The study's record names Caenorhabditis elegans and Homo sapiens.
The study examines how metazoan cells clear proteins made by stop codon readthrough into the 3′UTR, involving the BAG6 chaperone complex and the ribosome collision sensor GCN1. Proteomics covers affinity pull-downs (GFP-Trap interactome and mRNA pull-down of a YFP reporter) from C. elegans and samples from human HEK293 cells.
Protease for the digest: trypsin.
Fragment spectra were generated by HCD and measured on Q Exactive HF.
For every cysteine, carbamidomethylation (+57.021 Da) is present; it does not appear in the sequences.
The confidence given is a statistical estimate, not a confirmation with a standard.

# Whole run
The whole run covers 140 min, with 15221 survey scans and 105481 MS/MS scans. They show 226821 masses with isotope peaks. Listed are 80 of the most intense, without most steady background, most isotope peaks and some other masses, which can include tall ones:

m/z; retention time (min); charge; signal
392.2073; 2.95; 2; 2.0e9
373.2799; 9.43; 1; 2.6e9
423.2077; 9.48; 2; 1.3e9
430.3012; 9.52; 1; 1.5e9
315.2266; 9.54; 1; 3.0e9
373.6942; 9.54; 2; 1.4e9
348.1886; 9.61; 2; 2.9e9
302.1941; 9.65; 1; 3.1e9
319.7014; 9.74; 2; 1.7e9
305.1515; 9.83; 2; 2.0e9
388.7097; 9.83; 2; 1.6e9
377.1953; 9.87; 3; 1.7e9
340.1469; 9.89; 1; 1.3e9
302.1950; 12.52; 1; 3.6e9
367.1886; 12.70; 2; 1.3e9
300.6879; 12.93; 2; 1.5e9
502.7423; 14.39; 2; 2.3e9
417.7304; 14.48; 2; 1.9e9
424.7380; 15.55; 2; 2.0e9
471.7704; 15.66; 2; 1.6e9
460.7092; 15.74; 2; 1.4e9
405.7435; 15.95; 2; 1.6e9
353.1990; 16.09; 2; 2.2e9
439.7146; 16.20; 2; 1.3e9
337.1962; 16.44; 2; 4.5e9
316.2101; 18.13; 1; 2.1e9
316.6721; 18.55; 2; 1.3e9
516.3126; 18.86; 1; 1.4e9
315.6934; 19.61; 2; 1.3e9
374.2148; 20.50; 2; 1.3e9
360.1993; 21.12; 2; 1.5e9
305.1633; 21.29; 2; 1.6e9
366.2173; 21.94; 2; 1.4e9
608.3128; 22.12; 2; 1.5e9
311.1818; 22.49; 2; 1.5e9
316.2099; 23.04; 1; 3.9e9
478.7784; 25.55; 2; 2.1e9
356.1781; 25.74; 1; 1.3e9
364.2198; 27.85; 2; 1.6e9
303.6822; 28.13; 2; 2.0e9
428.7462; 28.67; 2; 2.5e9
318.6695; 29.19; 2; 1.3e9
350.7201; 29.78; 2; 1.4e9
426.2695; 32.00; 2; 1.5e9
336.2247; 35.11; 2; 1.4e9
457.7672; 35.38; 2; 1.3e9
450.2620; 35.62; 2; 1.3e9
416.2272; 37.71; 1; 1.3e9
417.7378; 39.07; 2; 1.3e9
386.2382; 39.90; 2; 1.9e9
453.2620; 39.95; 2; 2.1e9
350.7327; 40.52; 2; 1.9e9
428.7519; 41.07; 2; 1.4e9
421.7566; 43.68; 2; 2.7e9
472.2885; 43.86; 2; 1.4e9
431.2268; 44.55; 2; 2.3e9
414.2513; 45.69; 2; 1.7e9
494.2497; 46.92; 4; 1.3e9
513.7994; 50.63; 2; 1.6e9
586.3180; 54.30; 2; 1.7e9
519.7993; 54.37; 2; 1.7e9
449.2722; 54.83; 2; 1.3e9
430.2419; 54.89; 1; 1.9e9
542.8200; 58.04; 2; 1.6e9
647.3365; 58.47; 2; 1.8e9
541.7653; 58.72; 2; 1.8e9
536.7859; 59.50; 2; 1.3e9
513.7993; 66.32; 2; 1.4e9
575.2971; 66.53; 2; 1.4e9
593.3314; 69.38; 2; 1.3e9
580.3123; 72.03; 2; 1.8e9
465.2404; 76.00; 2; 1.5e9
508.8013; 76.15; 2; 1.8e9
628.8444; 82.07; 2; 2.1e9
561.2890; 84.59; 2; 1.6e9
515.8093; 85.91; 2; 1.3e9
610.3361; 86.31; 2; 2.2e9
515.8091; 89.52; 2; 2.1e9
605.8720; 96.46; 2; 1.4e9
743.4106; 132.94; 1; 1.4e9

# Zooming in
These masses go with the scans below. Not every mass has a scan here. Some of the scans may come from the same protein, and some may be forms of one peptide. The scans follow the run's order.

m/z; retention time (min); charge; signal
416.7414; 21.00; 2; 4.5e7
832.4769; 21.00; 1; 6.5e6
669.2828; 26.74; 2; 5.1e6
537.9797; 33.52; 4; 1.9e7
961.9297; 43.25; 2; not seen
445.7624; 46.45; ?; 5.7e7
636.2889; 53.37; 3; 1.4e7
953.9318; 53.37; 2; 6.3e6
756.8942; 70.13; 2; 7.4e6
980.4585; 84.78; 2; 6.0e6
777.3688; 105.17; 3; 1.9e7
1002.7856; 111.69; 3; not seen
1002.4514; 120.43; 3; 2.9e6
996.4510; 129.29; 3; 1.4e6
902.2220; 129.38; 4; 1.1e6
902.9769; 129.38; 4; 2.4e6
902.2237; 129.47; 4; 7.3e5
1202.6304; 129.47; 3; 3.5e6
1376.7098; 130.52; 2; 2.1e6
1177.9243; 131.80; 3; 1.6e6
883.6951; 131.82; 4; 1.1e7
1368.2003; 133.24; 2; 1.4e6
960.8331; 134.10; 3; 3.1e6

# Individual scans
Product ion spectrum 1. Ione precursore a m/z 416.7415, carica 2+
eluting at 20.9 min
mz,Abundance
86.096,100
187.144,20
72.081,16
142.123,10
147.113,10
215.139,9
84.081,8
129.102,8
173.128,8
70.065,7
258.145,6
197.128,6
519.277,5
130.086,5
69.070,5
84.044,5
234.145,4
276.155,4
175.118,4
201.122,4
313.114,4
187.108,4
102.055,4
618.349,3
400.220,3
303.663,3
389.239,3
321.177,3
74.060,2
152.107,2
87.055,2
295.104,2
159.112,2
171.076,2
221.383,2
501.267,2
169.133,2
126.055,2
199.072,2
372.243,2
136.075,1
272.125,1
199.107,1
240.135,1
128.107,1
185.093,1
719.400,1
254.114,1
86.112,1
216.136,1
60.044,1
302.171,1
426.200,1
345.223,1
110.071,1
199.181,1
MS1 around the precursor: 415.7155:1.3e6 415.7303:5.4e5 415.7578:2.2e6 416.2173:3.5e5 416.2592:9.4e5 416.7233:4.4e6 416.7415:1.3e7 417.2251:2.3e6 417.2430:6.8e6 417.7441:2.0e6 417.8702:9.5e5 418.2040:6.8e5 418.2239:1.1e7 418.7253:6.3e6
Plausible peptides:
  ITVTPSSK | 99%
Ions assigned: L/I immonium = 86.096, a2 = 187.144, V immonium = 72.081, y1 = 147.113, b2 = 215.139, K-NH3 immonium = 84.081, y1-H2O = 129.102, int TV-CO = 173.128, P immonium = 70.065, b2-H2O = 197.128, y5 = 519.277, y1-NH3 = 130.086, y2 = 234.145, int TV = 201.122, y6 = 618.349, y4-H2O = 400.220, y3 = 321.177, T immonium = 74.060, y5-H2O = 501.267, int PSS = 272.125, int TP = 199.107, int PS = 185.093, y7 = 719.400, int PSS-H2O = 254.114, y2-H2O = 216.136, S immonium = 60.044, int TVT = 302.171

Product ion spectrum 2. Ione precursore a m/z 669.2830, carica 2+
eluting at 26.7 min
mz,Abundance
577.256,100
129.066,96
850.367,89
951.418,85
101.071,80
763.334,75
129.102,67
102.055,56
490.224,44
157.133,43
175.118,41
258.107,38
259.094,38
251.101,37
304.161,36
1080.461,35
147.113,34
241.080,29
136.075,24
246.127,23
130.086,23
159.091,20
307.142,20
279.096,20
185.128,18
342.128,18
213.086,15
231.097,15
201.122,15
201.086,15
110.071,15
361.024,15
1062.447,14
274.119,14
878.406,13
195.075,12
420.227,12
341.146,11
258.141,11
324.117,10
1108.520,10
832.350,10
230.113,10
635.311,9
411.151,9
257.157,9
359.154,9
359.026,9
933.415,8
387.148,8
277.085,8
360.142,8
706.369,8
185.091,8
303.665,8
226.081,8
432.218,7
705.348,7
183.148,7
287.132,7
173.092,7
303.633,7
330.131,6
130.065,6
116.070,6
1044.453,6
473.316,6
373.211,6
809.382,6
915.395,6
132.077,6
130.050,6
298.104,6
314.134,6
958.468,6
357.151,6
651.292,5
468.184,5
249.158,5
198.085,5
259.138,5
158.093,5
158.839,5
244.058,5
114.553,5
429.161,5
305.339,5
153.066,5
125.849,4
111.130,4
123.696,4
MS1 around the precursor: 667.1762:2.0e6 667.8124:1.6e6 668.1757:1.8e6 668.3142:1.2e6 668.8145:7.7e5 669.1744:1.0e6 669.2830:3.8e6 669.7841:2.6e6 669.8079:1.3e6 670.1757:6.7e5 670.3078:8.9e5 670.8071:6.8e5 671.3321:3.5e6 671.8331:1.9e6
Plausible peptides:
  GAEETSWSGEER | 99%
Ions assigned: y5 = 577.256, b2 = 129.066, y7 = 850.367, y8 = 951.418, a2 = 101.071, y6 = 763.334, E immonium = 102.055, y4 = 490.224, y1 = 175.118, b3 = 258.107, int EE = 259.094, y2 = 304.161, y9 = 1080.461, int EE-H2O = 241.080, W immonium = 159.091, int EET-H2O = 342.128, int ET-H2O = 213.086, int ET = 231.097, int AE = 201.086, y9-H2O = 1062.447, int SW = 274.119, y7-H2O = 832.350, a3 = 230.113, a4 = 359.154, b4 = 387.148, int EET = 360.142, y2-NH3 = 287.132, int AE-CO = 173.092, int AEE = 330.131, y1-NH3 = 158.093

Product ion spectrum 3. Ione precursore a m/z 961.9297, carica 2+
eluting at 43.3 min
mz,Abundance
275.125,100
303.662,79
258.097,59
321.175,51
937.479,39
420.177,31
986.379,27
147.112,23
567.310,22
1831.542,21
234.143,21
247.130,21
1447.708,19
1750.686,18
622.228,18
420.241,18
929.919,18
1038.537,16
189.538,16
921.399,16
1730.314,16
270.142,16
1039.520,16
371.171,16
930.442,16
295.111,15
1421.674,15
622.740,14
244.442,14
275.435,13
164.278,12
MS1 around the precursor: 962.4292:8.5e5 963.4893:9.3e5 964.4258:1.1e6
Plausible peptides:
  HHYM[Oxidation]DGQTPCLFVSSK | 99%
Ions assigned: b2 = 275.125, y3 = 321.175, y8 = 937.479, b3-H2O = 420.177, b8 = 986.379, y1 = 147.112, y5 = 567.310, y2 = 234.143, a2 = 247.130, b10(2+) = 622.228, y4 = 420.241, y9 = 1038.537, int PCL = 371.171, y13-CH4SO = 1421.674

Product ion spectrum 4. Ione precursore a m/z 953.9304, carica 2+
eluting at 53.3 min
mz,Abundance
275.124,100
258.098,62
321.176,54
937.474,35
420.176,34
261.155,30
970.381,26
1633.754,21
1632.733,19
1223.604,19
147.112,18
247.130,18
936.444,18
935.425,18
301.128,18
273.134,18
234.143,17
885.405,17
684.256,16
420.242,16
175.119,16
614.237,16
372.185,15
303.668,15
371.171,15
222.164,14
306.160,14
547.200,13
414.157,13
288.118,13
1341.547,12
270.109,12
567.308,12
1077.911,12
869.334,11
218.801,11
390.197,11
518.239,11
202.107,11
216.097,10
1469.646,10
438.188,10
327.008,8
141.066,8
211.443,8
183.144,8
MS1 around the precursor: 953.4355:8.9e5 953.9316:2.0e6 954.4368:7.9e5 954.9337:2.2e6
Against scan 3, this peptide measures about 16.00 Da lighter. Recurring here: scan 3's b2, y1, y2, y3, y4, y5 and y8. Shifted by that mass, divided by the ion's charge: that scan's b8 to 970.381, b10(2+) to 614.237.
Plausible peptides:
  HHYMDGQTPCLFVSSK | 99%
Ions assigned: b2 = 275.124, y3 = 321.176, y8 = 937.474, b3-H2O = 420.176, b8 = 970.381, y14 = 1632.733, y11 = 1223.604, y1 = 147.112, a2 = 247.130, int HY = 301.128, int HY-CO = 273.134, y2 = 234.143, y15(2+) = 885.405, b5 = 684.256, y4 = 420.242, b10(2+) = 614.237, int PCL = 371.171, y5 = 567.308, b7 = 869.334, int PCLF = 518.239, b3 = 438.188

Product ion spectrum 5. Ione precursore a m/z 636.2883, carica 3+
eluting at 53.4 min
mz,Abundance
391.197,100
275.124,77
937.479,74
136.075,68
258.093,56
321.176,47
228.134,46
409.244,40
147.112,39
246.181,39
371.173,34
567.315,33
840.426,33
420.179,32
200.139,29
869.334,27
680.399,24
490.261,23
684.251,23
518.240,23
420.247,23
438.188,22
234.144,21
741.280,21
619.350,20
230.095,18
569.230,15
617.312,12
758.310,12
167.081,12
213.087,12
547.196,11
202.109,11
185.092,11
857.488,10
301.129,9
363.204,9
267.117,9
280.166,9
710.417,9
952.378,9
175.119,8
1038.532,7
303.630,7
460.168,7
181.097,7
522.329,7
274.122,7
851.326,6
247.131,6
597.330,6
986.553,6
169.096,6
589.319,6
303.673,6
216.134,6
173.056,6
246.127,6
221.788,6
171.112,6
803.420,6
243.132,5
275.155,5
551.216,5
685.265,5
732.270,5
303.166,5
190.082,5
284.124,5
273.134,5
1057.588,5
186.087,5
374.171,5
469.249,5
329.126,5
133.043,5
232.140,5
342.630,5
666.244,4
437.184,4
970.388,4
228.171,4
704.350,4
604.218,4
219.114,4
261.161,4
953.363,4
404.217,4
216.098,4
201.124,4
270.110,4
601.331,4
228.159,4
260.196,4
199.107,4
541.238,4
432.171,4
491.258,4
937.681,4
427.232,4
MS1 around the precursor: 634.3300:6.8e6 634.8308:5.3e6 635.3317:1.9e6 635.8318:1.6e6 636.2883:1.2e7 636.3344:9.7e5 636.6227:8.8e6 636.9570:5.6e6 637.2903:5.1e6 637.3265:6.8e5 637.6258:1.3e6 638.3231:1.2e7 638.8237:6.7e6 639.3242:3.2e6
The same neutral mass as scan 4, at another charge and at about the same time. The peaks in common include that scan's b7, b8, y1, y2, y3, y4, y5 and y8.
Plausible peptides:
  HHYMDGQTPCLFVSSK | 99%
Ions assigned: b2 = 275.124, y8 = 937.479, Y immonium = 136.075, y3 = 321.176, y1 = 147.112, int PCL = 371.173, y5 = 567.315, y7 = 840.426, b3-H2O = 420.179, b7 = 869.334, y6 = 680.399, b5 = 684.251, int PCLF = 518.240, y4 = 420.247, b3 = 438.188, y2 = 234.144, b6 = 741.280, b4 = 569.230, int PCLFV = 617.312, int HYMD = 547.196, y4-NH3(2+) = 202.109, int HY = 301.129, b8-H2O = 952.378, y9 = 1038.532, int TP-H2O = 181.097, int CL = 274.122, b7-H2O = 851.326, a2 = 247.131, y2-H2O = 216.134, int DG = 173.056, int CL-CO = 246.127, int TP-CO = 171.112, y5-H2O(2+) = 275.155, b4-H2O = 551.216, y3-H2O = 303.166, int HY-CO = 273.134, int GQ = 186.087, y8(2+) = 469.249, C(cam) immonium = 133.043, b5(2+) = 342.630, b5-H2O = 666.244, b8 = 970.388, int LF = 261.161, b8-NH3 = 953.363, int TP = 199.107, int HYM = 432.171

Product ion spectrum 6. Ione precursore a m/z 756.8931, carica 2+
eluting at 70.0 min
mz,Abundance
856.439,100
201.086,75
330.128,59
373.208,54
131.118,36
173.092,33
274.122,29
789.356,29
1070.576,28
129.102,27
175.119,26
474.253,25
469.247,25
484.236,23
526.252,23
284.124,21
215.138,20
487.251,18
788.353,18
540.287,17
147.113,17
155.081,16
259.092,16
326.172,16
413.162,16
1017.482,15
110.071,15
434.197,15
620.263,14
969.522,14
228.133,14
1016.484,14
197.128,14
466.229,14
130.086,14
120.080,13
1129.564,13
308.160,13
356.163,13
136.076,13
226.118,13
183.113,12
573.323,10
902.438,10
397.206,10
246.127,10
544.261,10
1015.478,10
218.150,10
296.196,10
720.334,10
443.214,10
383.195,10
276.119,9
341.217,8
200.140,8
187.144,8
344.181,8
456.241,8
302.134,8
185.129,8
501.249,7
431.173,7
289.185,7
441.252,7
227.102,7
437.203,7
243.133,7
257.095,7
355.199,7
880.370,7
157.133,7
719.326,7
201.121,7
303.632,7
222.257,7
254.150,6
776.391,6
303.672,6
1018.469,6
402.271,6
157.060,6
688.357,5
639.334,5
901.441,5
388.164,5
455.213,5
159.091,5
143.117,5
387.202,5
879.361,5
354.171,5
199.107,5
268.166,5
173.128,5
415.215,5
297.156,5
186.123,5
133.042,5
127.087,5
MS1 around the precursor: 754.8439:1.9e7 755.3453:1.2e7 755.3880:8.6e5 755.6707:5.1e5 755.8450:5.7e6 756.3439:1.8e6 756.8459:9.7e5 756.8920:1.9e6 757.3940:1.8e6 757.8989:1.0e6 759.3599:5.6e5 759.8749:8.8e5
Plausible peptides:
  AEEITIPADVTPEK | 99%
Ions assigned: y8 = 856.439, b2 = 201.086, b3 = 330.128, y3 = 373.208, a2 = 173.092, y10 = 1070.576, y1-H2O = 129.102, y4 = 474.253, int PADVT = 484.236, b5-H2O = 526.252, int PAD = 284.124, y1 = 147.113, int EIT-H2O = 326.172, y9 = 969.522, y1-NH3 = 130.086, y5 = 573.323, int IPAD = 397.206, b5 = 544.261, b4 = 443.214, int PADV = 383.195, int EIT = 344.181, y4-H2O = 456.241, a3 = 302.134, y3-H2O = 355.199, y6 = 688.357, b6-H2O = 639.334, a4 = 415.215

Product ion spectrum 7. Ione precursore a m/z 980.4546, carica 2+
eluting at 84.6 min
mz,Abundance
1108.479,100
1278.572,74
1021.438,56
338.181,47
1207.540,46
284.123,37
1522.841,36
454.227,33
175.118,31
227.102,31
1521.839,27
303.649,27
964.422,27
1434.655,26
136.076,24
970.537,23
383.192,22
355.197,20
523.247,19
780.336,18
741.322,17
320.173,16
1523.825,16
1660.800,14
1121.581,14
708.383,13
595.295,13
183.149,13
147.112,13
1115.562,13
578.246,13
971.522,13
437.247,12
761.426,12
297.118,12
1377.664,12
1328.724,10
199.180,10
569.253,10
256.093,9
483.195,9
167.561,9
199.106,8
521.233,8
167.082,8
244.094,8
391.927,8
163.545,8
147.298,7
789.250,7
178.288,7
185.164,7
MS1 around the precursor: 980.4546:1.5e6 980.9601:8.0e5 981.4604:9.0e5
Plausible peptides: unidentified

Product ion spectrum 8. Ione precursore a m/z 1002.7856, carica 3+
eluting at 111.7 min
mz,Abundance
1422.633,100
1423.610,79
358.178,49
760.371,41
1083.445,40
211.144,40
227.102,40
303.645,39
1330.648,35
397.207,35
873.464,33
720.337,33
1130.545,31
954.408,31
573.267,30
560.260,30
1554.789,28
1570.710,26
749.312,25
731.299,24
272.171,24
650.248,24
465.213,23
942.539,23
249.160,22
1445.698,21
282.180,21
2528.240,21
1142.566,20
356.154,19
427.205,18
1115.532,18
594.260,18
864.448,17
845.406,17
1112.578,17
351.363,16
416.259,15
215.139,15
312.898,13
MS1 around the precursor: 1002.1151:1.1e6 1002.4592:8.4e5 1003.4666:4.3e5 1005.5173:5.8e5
Plausible peptides:
  SGSSMEAVLPIM[Oxidation]SQFPEIETCVECSAK via the M+3 peak | 85%
Ions assigned: y12 = 1422.633, y9 = 1083.445, int PIM[Oxidation]SQF = 720.337, y8 = 954.408, b8 = 749.312, b8-H2O = 731.299, b7 = 650.248, y4 = 465.213, y5 = 594.260

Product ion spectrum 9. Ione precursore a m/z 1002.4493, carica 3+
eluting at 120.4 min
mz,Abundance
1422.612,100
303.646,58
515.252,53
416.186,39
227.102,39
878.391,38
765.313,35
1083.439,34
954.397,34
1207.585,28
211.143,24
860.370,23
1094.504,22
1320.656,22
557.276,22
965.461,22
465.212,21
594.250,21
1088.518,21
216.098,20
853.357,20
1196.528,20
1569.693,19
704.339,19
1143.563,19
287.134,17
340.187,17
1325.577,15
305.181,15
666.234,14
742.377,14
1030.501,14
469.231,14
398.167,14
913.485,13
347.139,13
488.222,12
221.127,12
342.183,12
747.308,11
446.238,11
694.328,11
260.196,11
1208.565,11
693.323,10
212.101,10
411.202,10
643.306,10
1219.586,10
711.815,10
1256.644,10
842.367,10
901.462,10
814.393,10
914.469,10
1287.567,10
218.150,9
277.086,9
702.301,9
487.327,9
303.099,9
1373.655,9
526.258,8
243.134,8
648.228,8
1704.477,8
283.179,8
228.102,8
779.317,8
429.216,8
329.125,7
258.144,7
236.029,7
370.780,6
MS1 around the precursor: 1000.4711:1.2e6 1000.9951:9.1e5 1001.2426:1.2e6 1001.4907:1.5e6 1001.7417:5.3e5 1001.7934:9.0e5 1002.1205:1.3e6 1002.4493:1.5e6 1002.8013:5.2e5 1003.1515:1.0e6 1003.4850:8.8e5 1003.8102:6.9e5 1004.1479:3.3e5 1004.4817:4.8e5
Plausible peptides:
  SGSSM[Oxidation]EAVLPIMSQFPEIETCVECSAK via the M+2 peak | 85%
  SGSSM[Oxidation]EAVLPIMSQ[Deamidated]FPEIETCVECSAK via the M+1 peak | 10%
Either deamidation, or the instrument picked a heavier isotope.
Ions assigned under the best match: y12 = 1422.612, b9 = 878.391, b8 = 765.313, y9 = 1083.439, y8 = 954.397, b9-H2O = 860.370, int PIMSQ = 557.276, y4 = 465.212, y5 = 594.250, b11 = 1088.518, y7 = 853.357, y10 = 1196.528, y13 = 1569.693, int PIMSQF = 704.339, int PEI = 340.187, y11 = 1325.577, y3 = 305.181, b7 = 666.234, int PEIE = 469.231, int MSQ = 347.139, int PIM = 342.183, b8-H2O = 747.308, y6+i = 694.328, y6 = 693.323, b12 = 1219.586, y12(2+) = 711.815, b9-CH4SO = 814.393, y2 = 218.150, b7-H2O = 648.228, int PIMS = 429.216, int MSQ-H2O = 329.125

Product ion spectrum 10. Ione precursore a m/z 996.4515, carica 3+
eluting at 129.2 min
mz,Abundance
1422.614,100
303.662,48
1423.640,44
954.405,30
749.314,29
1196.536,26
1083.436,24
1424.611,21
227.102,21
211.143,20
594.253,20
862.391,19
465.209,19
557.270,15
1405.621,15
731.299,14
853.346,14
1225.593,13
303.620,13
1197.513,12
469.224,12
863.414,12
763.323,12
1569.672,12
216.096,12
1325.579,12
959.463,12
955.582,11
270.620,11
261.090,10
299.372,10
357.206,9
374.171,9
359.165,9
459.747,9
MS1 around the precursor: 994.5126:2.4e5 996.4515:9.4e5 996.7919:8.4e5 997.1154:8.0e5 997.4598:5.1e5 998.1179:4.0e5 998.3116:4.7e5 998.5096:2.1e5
Plausible peptides:
  SGSSMEAVLPIMSQFPEIETCVECSAK | 90%
Ions assigned: y12 = 1422.614, y8 = 954.405, b8 = 749.314, y10 = 1196.536, y9 = 1083.436, int PE = 227.102, int LP = 211.143, y5 = 594.253, b9 = 862.391, y4 = 465.209, int PIMSQ = 557.270, y12-NH3 = 1405.621, b8-H2O = 731.299, y7 = 853.346, int PEIE = 469.224, y13 = 1569.672, int SQ = 216.096, y11 = 1325.579, b10 = 959.463, int ME = 261.090, int FPE = 374.171

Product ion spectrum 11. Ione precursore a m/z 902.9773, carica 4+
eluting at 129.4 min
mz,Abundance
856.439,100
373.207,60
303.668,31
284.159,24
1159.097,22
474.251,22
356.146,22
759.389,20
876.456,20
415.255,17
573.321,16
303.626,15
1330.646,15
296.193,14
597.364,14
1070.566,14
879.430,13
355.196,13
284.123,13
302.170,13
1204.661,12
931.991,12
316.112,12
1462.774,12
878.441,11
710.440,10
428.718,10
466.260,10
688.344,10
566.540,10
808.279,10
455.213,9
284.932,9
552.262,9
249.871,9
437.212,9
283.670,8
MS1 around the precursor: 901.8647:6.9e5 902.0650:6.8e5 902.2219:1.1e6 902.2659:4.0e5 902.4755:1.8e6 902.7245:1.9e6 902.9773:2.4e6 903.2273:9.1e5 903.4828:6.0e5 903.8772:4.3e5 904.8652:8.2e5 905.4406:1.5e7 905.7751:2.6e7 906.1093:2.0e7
Plausible peptides:
  TSLILSLVGEEFPEEVPPRAEEITIPADVTPEK via the M+3 peak | 90%
Ions assigned: y8 = 856.439, y3 = 373.207, b3-H2O = 284.159, y21(2+) = 1159.097, y4 = 474.251, int PEE = 356.146, y7 = 759.389, b4 = 415.255, y5 = 573.321, b6-H2O = 597.364, y10 = 1070.566, y3-H2O = 355.196, int PAD = 284.123, b3 = 302.170, y17(2+) = 931.991, int GEE = 316.112, b7-H2O = 710.440, y8(2+) = 428.718, y6 = 688.344, int PEEV = 455.213, int PEEVP = 552.262

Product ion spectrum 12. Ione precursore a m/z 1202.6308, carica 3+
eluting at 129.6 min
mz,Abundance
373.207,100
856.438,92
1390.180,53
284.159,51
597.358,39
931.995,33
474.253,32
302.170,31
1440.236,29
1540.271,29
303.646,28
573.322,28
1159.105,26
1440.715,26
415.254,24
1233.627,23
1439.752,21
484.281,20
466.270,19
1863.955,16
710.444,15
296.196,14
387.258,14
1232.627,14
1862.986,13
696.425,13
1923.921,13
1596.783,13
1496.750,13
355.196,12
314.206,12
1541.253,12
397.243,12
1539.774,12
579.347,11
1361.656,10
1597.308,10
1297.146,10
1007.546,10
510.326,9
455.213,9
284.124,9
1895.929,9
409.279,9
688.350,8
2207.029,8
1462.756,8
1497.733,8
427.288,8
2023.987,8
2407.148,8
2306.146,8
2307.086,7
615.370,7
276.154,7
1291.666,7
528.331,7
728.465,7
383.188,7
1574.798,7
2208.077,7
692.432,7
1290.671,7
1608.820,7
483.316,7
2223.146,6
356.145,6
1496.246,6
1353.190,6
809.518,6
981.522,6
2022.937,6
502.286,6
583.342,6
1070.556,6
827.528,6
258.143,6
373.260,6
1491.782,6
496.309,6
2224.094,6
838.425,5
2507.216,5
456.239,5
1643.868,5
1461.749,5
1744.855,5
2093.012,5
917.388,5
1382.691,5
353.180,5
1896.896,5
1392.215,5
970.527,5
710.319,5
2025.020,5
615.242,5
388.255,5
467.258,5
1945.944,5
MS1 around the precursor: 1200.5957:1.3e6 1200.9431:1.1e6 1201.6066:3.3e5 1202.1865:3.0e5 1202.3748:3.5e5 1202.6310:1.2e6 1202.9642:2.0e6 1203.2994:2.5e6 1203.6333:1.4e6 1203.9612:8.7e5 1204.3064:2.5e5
Relative to scan 6, the neutral mass is about 2093.10 Da heavier. The peaks in common include that scan's y3, y4, y5, y6, y8 and y10.
Plausible peptides:
  TSLILSLVGEEFPEEVPPRAEEITIPADVTPEK | 99%
Ions assigned: y3 = 373.207, y8 = 856.438, y25(2+) = 1390.180, b3-H2O = 284.159, b6-H2O = 597.358, y17(2+) = 931.995, y4 = 474.253, b3 = 302.170, y28(2+)+i = 1540.271, y5 = 573.322, y21(2+) = 1159.105, b4 = 415.254, b7-H2O = 710.444, int SLI-H2O = 296.196, a4 = 387.258, y22(2+) = 1232.627, y17 = 1862.986, y27(2+)+i = 1496.750, y3-H2O = 355.196, int SLI = 314.206, b4-H2O = 397.243, y28(2+) = 1539.774, y24(2+) = 1361.656, y23(2+) = 1297.146, b5-H2O = 510.326, int PEEV = 455.213, int PAD = 284.124, y6 = 688.350, int SLIL = 427.288, b6 = 615.370, y2 = 276.154, b5 = 528.331, int PADV = 383.188, b30-NH3(2+) = 1608.820, int PEE = 356.145, y27(2+) = 1496.246, b8-H2O = 809.518, y18(2+) = 981.522, y10 = 1070.556, b8 = 827.528, y2-H2O = 258.143, y8-H2O = 838.425, y4-H2O = 456.239, y30-H2O(2+) = 1643.868

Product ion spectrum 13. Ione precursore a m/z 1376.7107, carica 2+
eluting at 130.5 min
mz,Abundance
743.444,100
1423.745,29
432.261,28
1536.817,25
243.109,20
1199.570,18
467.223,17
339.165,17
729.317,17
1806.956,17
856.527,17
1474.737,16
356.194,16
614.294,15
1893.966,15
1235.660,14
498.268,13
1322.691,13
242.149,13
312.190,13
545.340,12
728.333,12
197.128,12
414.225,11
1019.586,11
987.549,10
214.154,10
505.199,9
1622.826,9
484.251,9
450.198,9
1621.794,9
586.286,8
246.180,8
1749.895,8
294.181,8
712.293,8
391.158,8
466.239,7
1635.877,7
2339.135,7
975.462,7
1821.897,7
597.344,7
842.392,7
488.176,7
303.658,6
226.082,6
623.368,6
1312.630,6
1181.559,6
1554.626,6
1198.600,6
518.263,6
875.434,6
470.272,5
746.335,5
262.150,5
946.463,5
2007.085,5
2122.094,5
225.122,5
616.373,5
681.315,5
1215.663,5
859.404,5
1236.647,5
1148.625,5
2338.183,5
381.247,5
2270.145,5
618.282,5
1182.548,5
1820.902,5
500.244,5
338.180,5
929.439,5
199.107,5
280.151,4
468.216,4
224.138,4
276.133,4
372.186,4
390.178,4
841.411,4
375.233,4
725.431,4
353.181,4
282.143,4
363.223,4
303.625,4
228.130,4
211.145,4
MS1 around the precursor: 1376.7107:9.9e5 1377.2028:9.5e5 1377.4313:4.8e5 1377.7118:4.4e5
Plausible peptides:
  QINQFDLSGNVITSSEYLPTLWVK | 99%
Ions assigned: y6 = 743.444, y12 = 1423.745, y3 = 432.261, y13 = 1536.817, int NQ = 243.109, b11-NH3 = 1199.570, b4-NH3 = 467.223, b3-NH3 = 339.165, b6-NH3 = 729.317, y16 = 1806.956, y7 = 856.527, b3 = 356.194, b5-NH3 = 614.294, y17 = 1893.966, y10 = 1235.660, int PTLW = 498.268, y11 = 1322.691, b2 = 242.149, int LPT = 312.190, y4 = 545.340, b6-H2O = 728.333, y8 = 1019.586, a2 = 214.154, int NQFD = 505.199, b4 = 484.251, y2 = 246.180, int LPT-H2O = 294.181, int QFD = 391.158, b4-H2O = 466.239, y14 = 1635.877, b7-NH3 = 842.392, b12-NH3 = 1312.630, b11-H2O = 1198.600, b6 = 746.335, b8 = 946.463, y18 = 2007.085, y19 = 2122.094, b2-NH3 = 225.122, y9 = 1148.625, b3-H2O = 338.180, b8-NH3 = 929.439, int PT = 199.107, b2-H2O = 224.138, int QF = 276.133, int LSGN = 372.186, int NQF = 390.178, b7-H2O = 841.411, y6-H2O = 725.431, int LP = 211.145

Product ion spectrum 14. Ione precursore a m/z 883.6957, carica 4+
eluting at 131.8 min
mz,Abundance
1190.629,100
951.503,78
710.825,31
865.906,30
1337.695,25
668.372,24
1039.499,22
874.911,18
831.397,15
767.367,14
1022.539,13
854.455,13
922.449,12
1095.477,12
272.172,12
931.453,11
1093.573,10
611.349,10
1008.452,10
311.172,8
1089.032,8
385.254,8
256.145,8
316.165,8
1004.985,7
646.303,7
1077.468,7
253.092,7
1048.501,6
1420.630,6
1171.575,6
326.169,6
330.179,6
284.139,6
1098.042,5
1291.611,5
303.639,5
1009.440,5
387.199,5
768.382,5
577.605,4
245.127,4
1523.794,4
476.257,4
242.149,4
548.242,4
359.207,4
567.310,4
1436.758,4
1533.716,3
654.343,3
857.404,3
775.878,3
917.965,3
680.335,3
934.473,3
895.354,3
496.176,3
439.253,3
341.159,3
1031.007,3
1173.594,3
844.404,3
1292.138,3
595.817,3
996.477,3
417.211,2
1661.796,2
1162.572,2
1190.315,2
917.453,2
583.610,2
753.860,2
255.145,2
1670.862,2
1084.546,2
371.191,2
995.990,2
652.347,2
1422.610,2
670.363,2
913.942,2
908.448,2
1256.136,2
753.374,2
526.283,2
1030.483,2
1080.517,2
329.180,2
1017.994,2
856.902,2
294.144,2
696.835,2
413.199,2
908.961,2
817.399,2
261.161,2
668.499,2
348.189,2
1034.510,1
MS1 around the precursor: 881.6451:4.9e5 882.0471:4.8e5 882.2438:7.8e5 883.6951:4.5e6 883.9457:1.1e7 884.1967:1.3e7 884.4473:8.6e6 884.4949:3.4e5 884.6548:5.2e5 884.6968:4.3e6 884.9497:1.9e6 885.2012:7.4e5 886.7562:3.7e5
Plausible peptides:
  HDQDRDGALSPVELQSLFSVFPAAPWGPELPR | 99%
Ions assigned: y11 = 1190.629, y8 = 951.503, b13(2+) = 710.825, b16-H2O(2+) = 865.906, y12 = 1337.695, y6 = 668.372, b19-H2O(2+) = 1039.499, b16(2+) = 874.911, b15(2+) = 831.397, b14(2+) = 767.367, y9 = 1022.539, y7 = 854.455, b17-H2O(2+) = 922.449, b10 = 1095.477, y2 = 272.172, b17(2+) = 931.453, y10 = 1093.573, y5 = 611.349, b9 = 1008.452, int LQS-H2O = 311.172, b20-H2O(2+) = 1089.032, y3 = 385.254, int PW-CO = 256.145, int FPA = 316.165, b18(2+) = 1004.985, b12(2+) = 646.303, b10-H2O = 1077.468, b2 = 253.092, b19(2+) = 1048.501, b13 = 1420.630, b21(2+) = 1171.575, int PVE = 326.169, int SLF-H2O = 330.179, int PW = 284.139, b20(2+) = 1098.042, b12 = 1291.611, int FPAA = 387.199, int FP = 245.127, y14 = 1523.794, y8(2+) = 476.257, int LQ = 242.149, b10(2+) = 548.242, int PVELQ = 567.310, y13 = 1436.758, b14 = 1533.716, int PVELQS = 654.343, int PWGPEL = 680.335, y8-NH3 = 934.473, b8 = 895.354, b4 = 496.176, int PVEL = 439.253, int PWG = 341.159, y11-NH3 = 1173.594, y11(2+) = 595.817, b18-NH3(2+) = 996.477, b15 = 1661.796, b21-H2O(2+) = 1162.572, b16(3+) = 583.610, y2-NH3 = 255.145, y15 = 1670.862, int ELQ = 371.191, b18-H2O(2+) = 995.990, int LQS = 329.180, int SPVE = 413.199, int LF = 261.161, int SLF = 348.189

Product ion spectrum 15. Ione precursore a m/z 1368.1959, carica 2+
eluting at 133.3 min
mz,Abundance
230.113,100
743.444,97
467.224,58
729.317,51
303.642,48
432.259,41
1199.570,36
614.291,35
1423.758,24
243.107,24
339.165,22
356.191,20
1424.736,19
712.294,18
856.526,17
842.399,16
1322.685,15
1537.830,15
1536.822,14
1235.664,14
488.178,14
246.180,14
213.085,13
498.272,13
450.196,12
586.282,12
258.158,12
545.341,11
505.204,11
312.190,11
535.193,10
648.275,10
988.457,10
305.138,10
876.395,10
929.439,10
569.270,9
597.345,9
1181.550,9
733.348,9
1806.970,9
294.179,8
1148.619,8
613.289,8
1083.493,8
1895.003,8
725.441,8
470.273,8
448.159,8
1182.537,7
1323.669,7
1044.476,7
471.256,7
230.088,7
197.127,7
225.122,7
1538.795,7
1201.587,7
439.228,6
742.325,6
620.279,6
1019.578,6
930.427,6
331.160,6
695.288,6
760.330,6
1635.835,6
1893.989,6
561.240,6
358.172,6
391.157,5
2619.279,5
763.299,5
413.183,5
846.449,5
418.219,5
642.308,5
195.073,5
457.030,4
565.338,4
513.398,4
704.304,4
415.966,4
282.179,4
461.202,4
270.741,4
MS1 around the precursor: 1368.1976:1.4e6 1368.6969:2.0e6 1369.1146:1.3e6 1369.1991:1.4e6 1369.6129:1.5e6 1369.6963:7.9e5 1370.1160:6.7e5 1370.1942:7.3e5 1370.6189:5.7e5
Against scan 13, this peptide measures about 17.03 Da lighter. Recurring here: that scan's y8, y9, y10, y11, y12, y13, y16 and y17. Moved by the same mass: that scan's b2 to 225.122, b3 to 339.165, b4 to 467.224, b6 to 729.317, b8 to 929.439.
Plausible peptides:
  [Gln->pyro-Glu]-QINQFDLSGNVITSSEYLPTLWVK | 99%
Ions assigned: y6 = 743.444, b4 = 467.224, b6 = 729.317, y3 = 432.259, b11 = 1199.570, b5 = 614.291, y12 = 1423.758, int NQ = 243.107, b3 = 339.165, int INQ = 356.191, b6-NH3 = 712.294, y7 = 856.526, b7 = 842.399, y11 = 1322.685, y13+i = 1537.830, y13 = 1536.822, y10 = 1235.664, y2 = 246.180, int PTLW = 498.272, b4-NH3 = 450.196, y4 = 545.341, int NQFD = 505.204, int LPT = 312.190, b8 = 929.439, b11-H2O = 1181.550, y16 = 1806.970, int LPT-H2O = 294.179, y9 = 1148.619, y17+i = 1895.003, y6-H2O = 725.441, b11-NH3 = 1182.537, a2 = 197.127, b2 = 225.122, a4 = 439.228, y8 = 1019.578, y17 = 1893.989, int SGNV = 358.172, int QFD = 391.157

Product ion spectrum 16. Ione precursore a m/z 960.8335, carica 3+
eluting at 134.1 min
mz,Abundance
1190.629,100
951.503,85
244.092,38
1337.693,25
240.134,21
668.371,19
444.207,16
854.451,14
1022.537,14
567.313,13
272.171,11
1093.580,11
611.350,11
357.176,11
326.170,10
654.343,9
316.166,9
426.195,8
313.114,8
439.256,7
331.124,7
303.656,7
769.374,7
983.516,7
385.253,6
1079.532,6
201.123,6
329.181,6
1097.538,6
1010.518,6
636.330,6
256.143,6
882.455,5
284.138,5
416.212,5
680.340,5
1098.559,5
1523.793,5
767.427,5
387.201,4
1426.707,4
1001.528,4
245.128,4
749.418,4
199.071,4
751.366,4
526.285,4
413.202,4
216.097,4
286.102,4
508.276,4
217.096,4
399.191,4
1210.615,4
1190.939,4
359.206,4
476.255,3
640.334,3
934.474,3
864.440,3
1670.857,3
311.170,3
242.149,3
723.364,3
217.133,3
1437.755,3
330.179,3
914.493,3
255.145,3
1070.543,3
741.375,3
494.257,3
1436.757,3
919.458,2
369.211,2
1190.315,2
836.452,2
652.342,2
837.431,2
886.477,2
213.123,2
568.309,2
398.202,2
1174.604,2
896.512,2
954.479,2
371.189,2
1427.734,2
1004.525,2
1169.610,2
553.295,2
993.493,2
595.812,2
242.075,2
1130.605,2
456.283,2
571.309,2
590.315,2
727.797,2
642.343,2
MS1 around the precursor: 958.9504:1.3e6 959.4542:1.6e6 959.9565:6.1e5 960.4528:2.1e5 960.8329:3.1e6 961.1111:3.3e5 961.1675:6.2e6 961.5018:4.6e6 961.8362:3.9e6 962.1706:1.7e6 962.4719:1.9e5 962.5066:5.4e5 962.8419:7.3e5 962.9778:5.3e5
Relative to scan 14, the neutral mass is about 651.28 Da lighter. The peaks in common include that scan's y9, y10, y11, y11(2+), y12, y13, y14 and y15. Moved by the same mass: scan 14's b9 to 357.176 (b4 here), b10 to 444.207 (b5 here), b12 to 640.334 (b7 here), b14 to 882.455 (b9 here), b15 to 1010.518 (b10 here).
Plausible peptides:
  DGALSPVELQSLFSVFPAAPWGPELPR | 99%
Ions assigned: y11 = 1190.629, y8 = 951.503, b3 = 244.092, y12 = 1337.693, int PAA = 240.134, y6 = 668.371, b5 = 444.207, y7 = 854.451, y9 = 1022.537, int PVELQ = 567.313, y2 = 272.171, y10 = 1093.580, y5 = 611.350, b4 = 357.176, int PVE = 326.170, int PVELQS = 654.343, int FPA = 316.166, b5-H2O = 426.195, int PVEL = 439.256, b8 = 769.374, y3 = 385.253, b11-H2O = 1079.532, int LS = 201.123, a4 = 329.181, b11 = 1097.538, b10 = 1010.518, int PW-CO = 256.143, b9 = 882.455, int PW = 284.138, a5 = 416.212, int PWGPEL = 680.340, y14 = 1523.793, int FPAA = 387.201, b14-H2O = 1426.707, int FP = 245.128, b8-H2O = 751.366, int SPVE = 413.202, a3 = 216.097, b12 = 1210.615, y8(2+) = 476.255, b7 = 640.334, y8-NH3 = 934.474, b9-H2O = 864.440, y15 = 1670.857, int LQ = 242.149, int FP-CO = 217.133, y13+i = 1437.755, y2-NH3 = 255.145, a8 = 741.375, y13 = 1436.757, int ALSP = 369.211, y7-H2O = 836.452, y7-NH3 = 837.431, int ELQ = 371.189, y9-H2O = 1004.525, b10-NH3 = 993.493, y11(2+) = 595.812

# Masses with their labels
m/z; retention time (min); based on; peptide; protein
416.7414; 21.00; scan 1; ITVTPSSK; NOMO2 (or a close relative)
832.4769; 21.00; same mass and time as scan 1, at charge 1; ITVTPSSK; NOMO2 (or a close relative)
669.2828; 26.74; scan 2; GAEETSWSGEER; SCAF1
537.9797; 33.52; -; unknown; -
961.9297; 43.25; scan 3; HHYM[Oxidation]DGQTPCLFVSSK; RHOT2
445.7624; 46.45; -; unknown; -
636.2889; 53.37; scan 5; HHYMDGQTPCLFVSSK; RHOT2
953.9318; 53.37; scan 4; HHYMDGQTPCLFVSSK; RHOT2
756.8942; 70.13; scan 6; AEEITIPADVTPEK; RHOT2
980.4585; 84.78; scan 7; unknown; -
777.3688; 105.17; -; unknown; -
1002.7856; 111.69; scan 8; SGSSMEAVLPIM[Oxidation]SQFPEIETCVECSAK via the M+3 peak; RHOT2
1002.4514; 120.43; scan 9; SGSSM[Oxidation]EAVLPIMSQFPEIETCVECSAK via the M+2 peak; RHOT2
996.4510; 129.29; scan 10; SGSSMEAVLPIMSQFPEIETCVECSAK; RHOT2
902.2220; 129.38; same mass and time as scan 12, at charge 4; TSLILSLVGEEFPEEVPPRAEEITIPADVTPEK; RHOT2
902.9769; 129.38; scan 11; TSLILSLVGEEFPEEVPPRAEEITIPADVTPEK via the M+3 peak; RHOT2
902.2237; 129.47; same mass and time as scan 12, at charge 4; TSLILSLVGEEFPEEVPPRAEEITIPADVTPEK; RHOT2
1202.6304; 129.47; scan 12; TSLILSLVGEEFPEEVPPRAEEITIPADVTPEK; RHOT2
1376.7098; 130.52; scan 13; QINQFDLSGNVITSSEYLPTLWVK; NOMO2 (or a close relative)
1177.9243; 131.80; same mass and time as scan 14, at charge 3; HDQDRDGALSPVELQSLFSVFPAAPWGPELPR; RHOT2
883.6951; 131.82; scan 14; HDQDRDGALSPVELQSLFSVFPAAPWGPELPR; RHOT2
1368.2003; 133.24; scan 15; [Gln->pyro-Glu]-QINQFDLSGNVITSSEYLPTLWVK; NOMO2 (or a close relative)
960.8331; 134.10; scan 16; DGALSPVELQSLFSVFPAAPWGPELPR; RHOT2

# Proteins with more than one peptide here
- Scans 1, 13 and 15: 2 peptides of BOS complex subunit NOMO2 (NOMO2, Q5JPE7, Homo sapiens). These scans cover residues 763-770 and 1053-1076 of its 1267 residues. Each could also come from a close relative.
- Scans 3, 4, 5, 6, 8, 9, 10, 11, 12, 14 and 16: 6 peptides of Mitochondrial Rho GTPase 2 (RHOT2, Q8IXI1, Homo sapiens). These scans cover residues 18-50, 124-150, 316-347 and 510-525 of its 618 residues.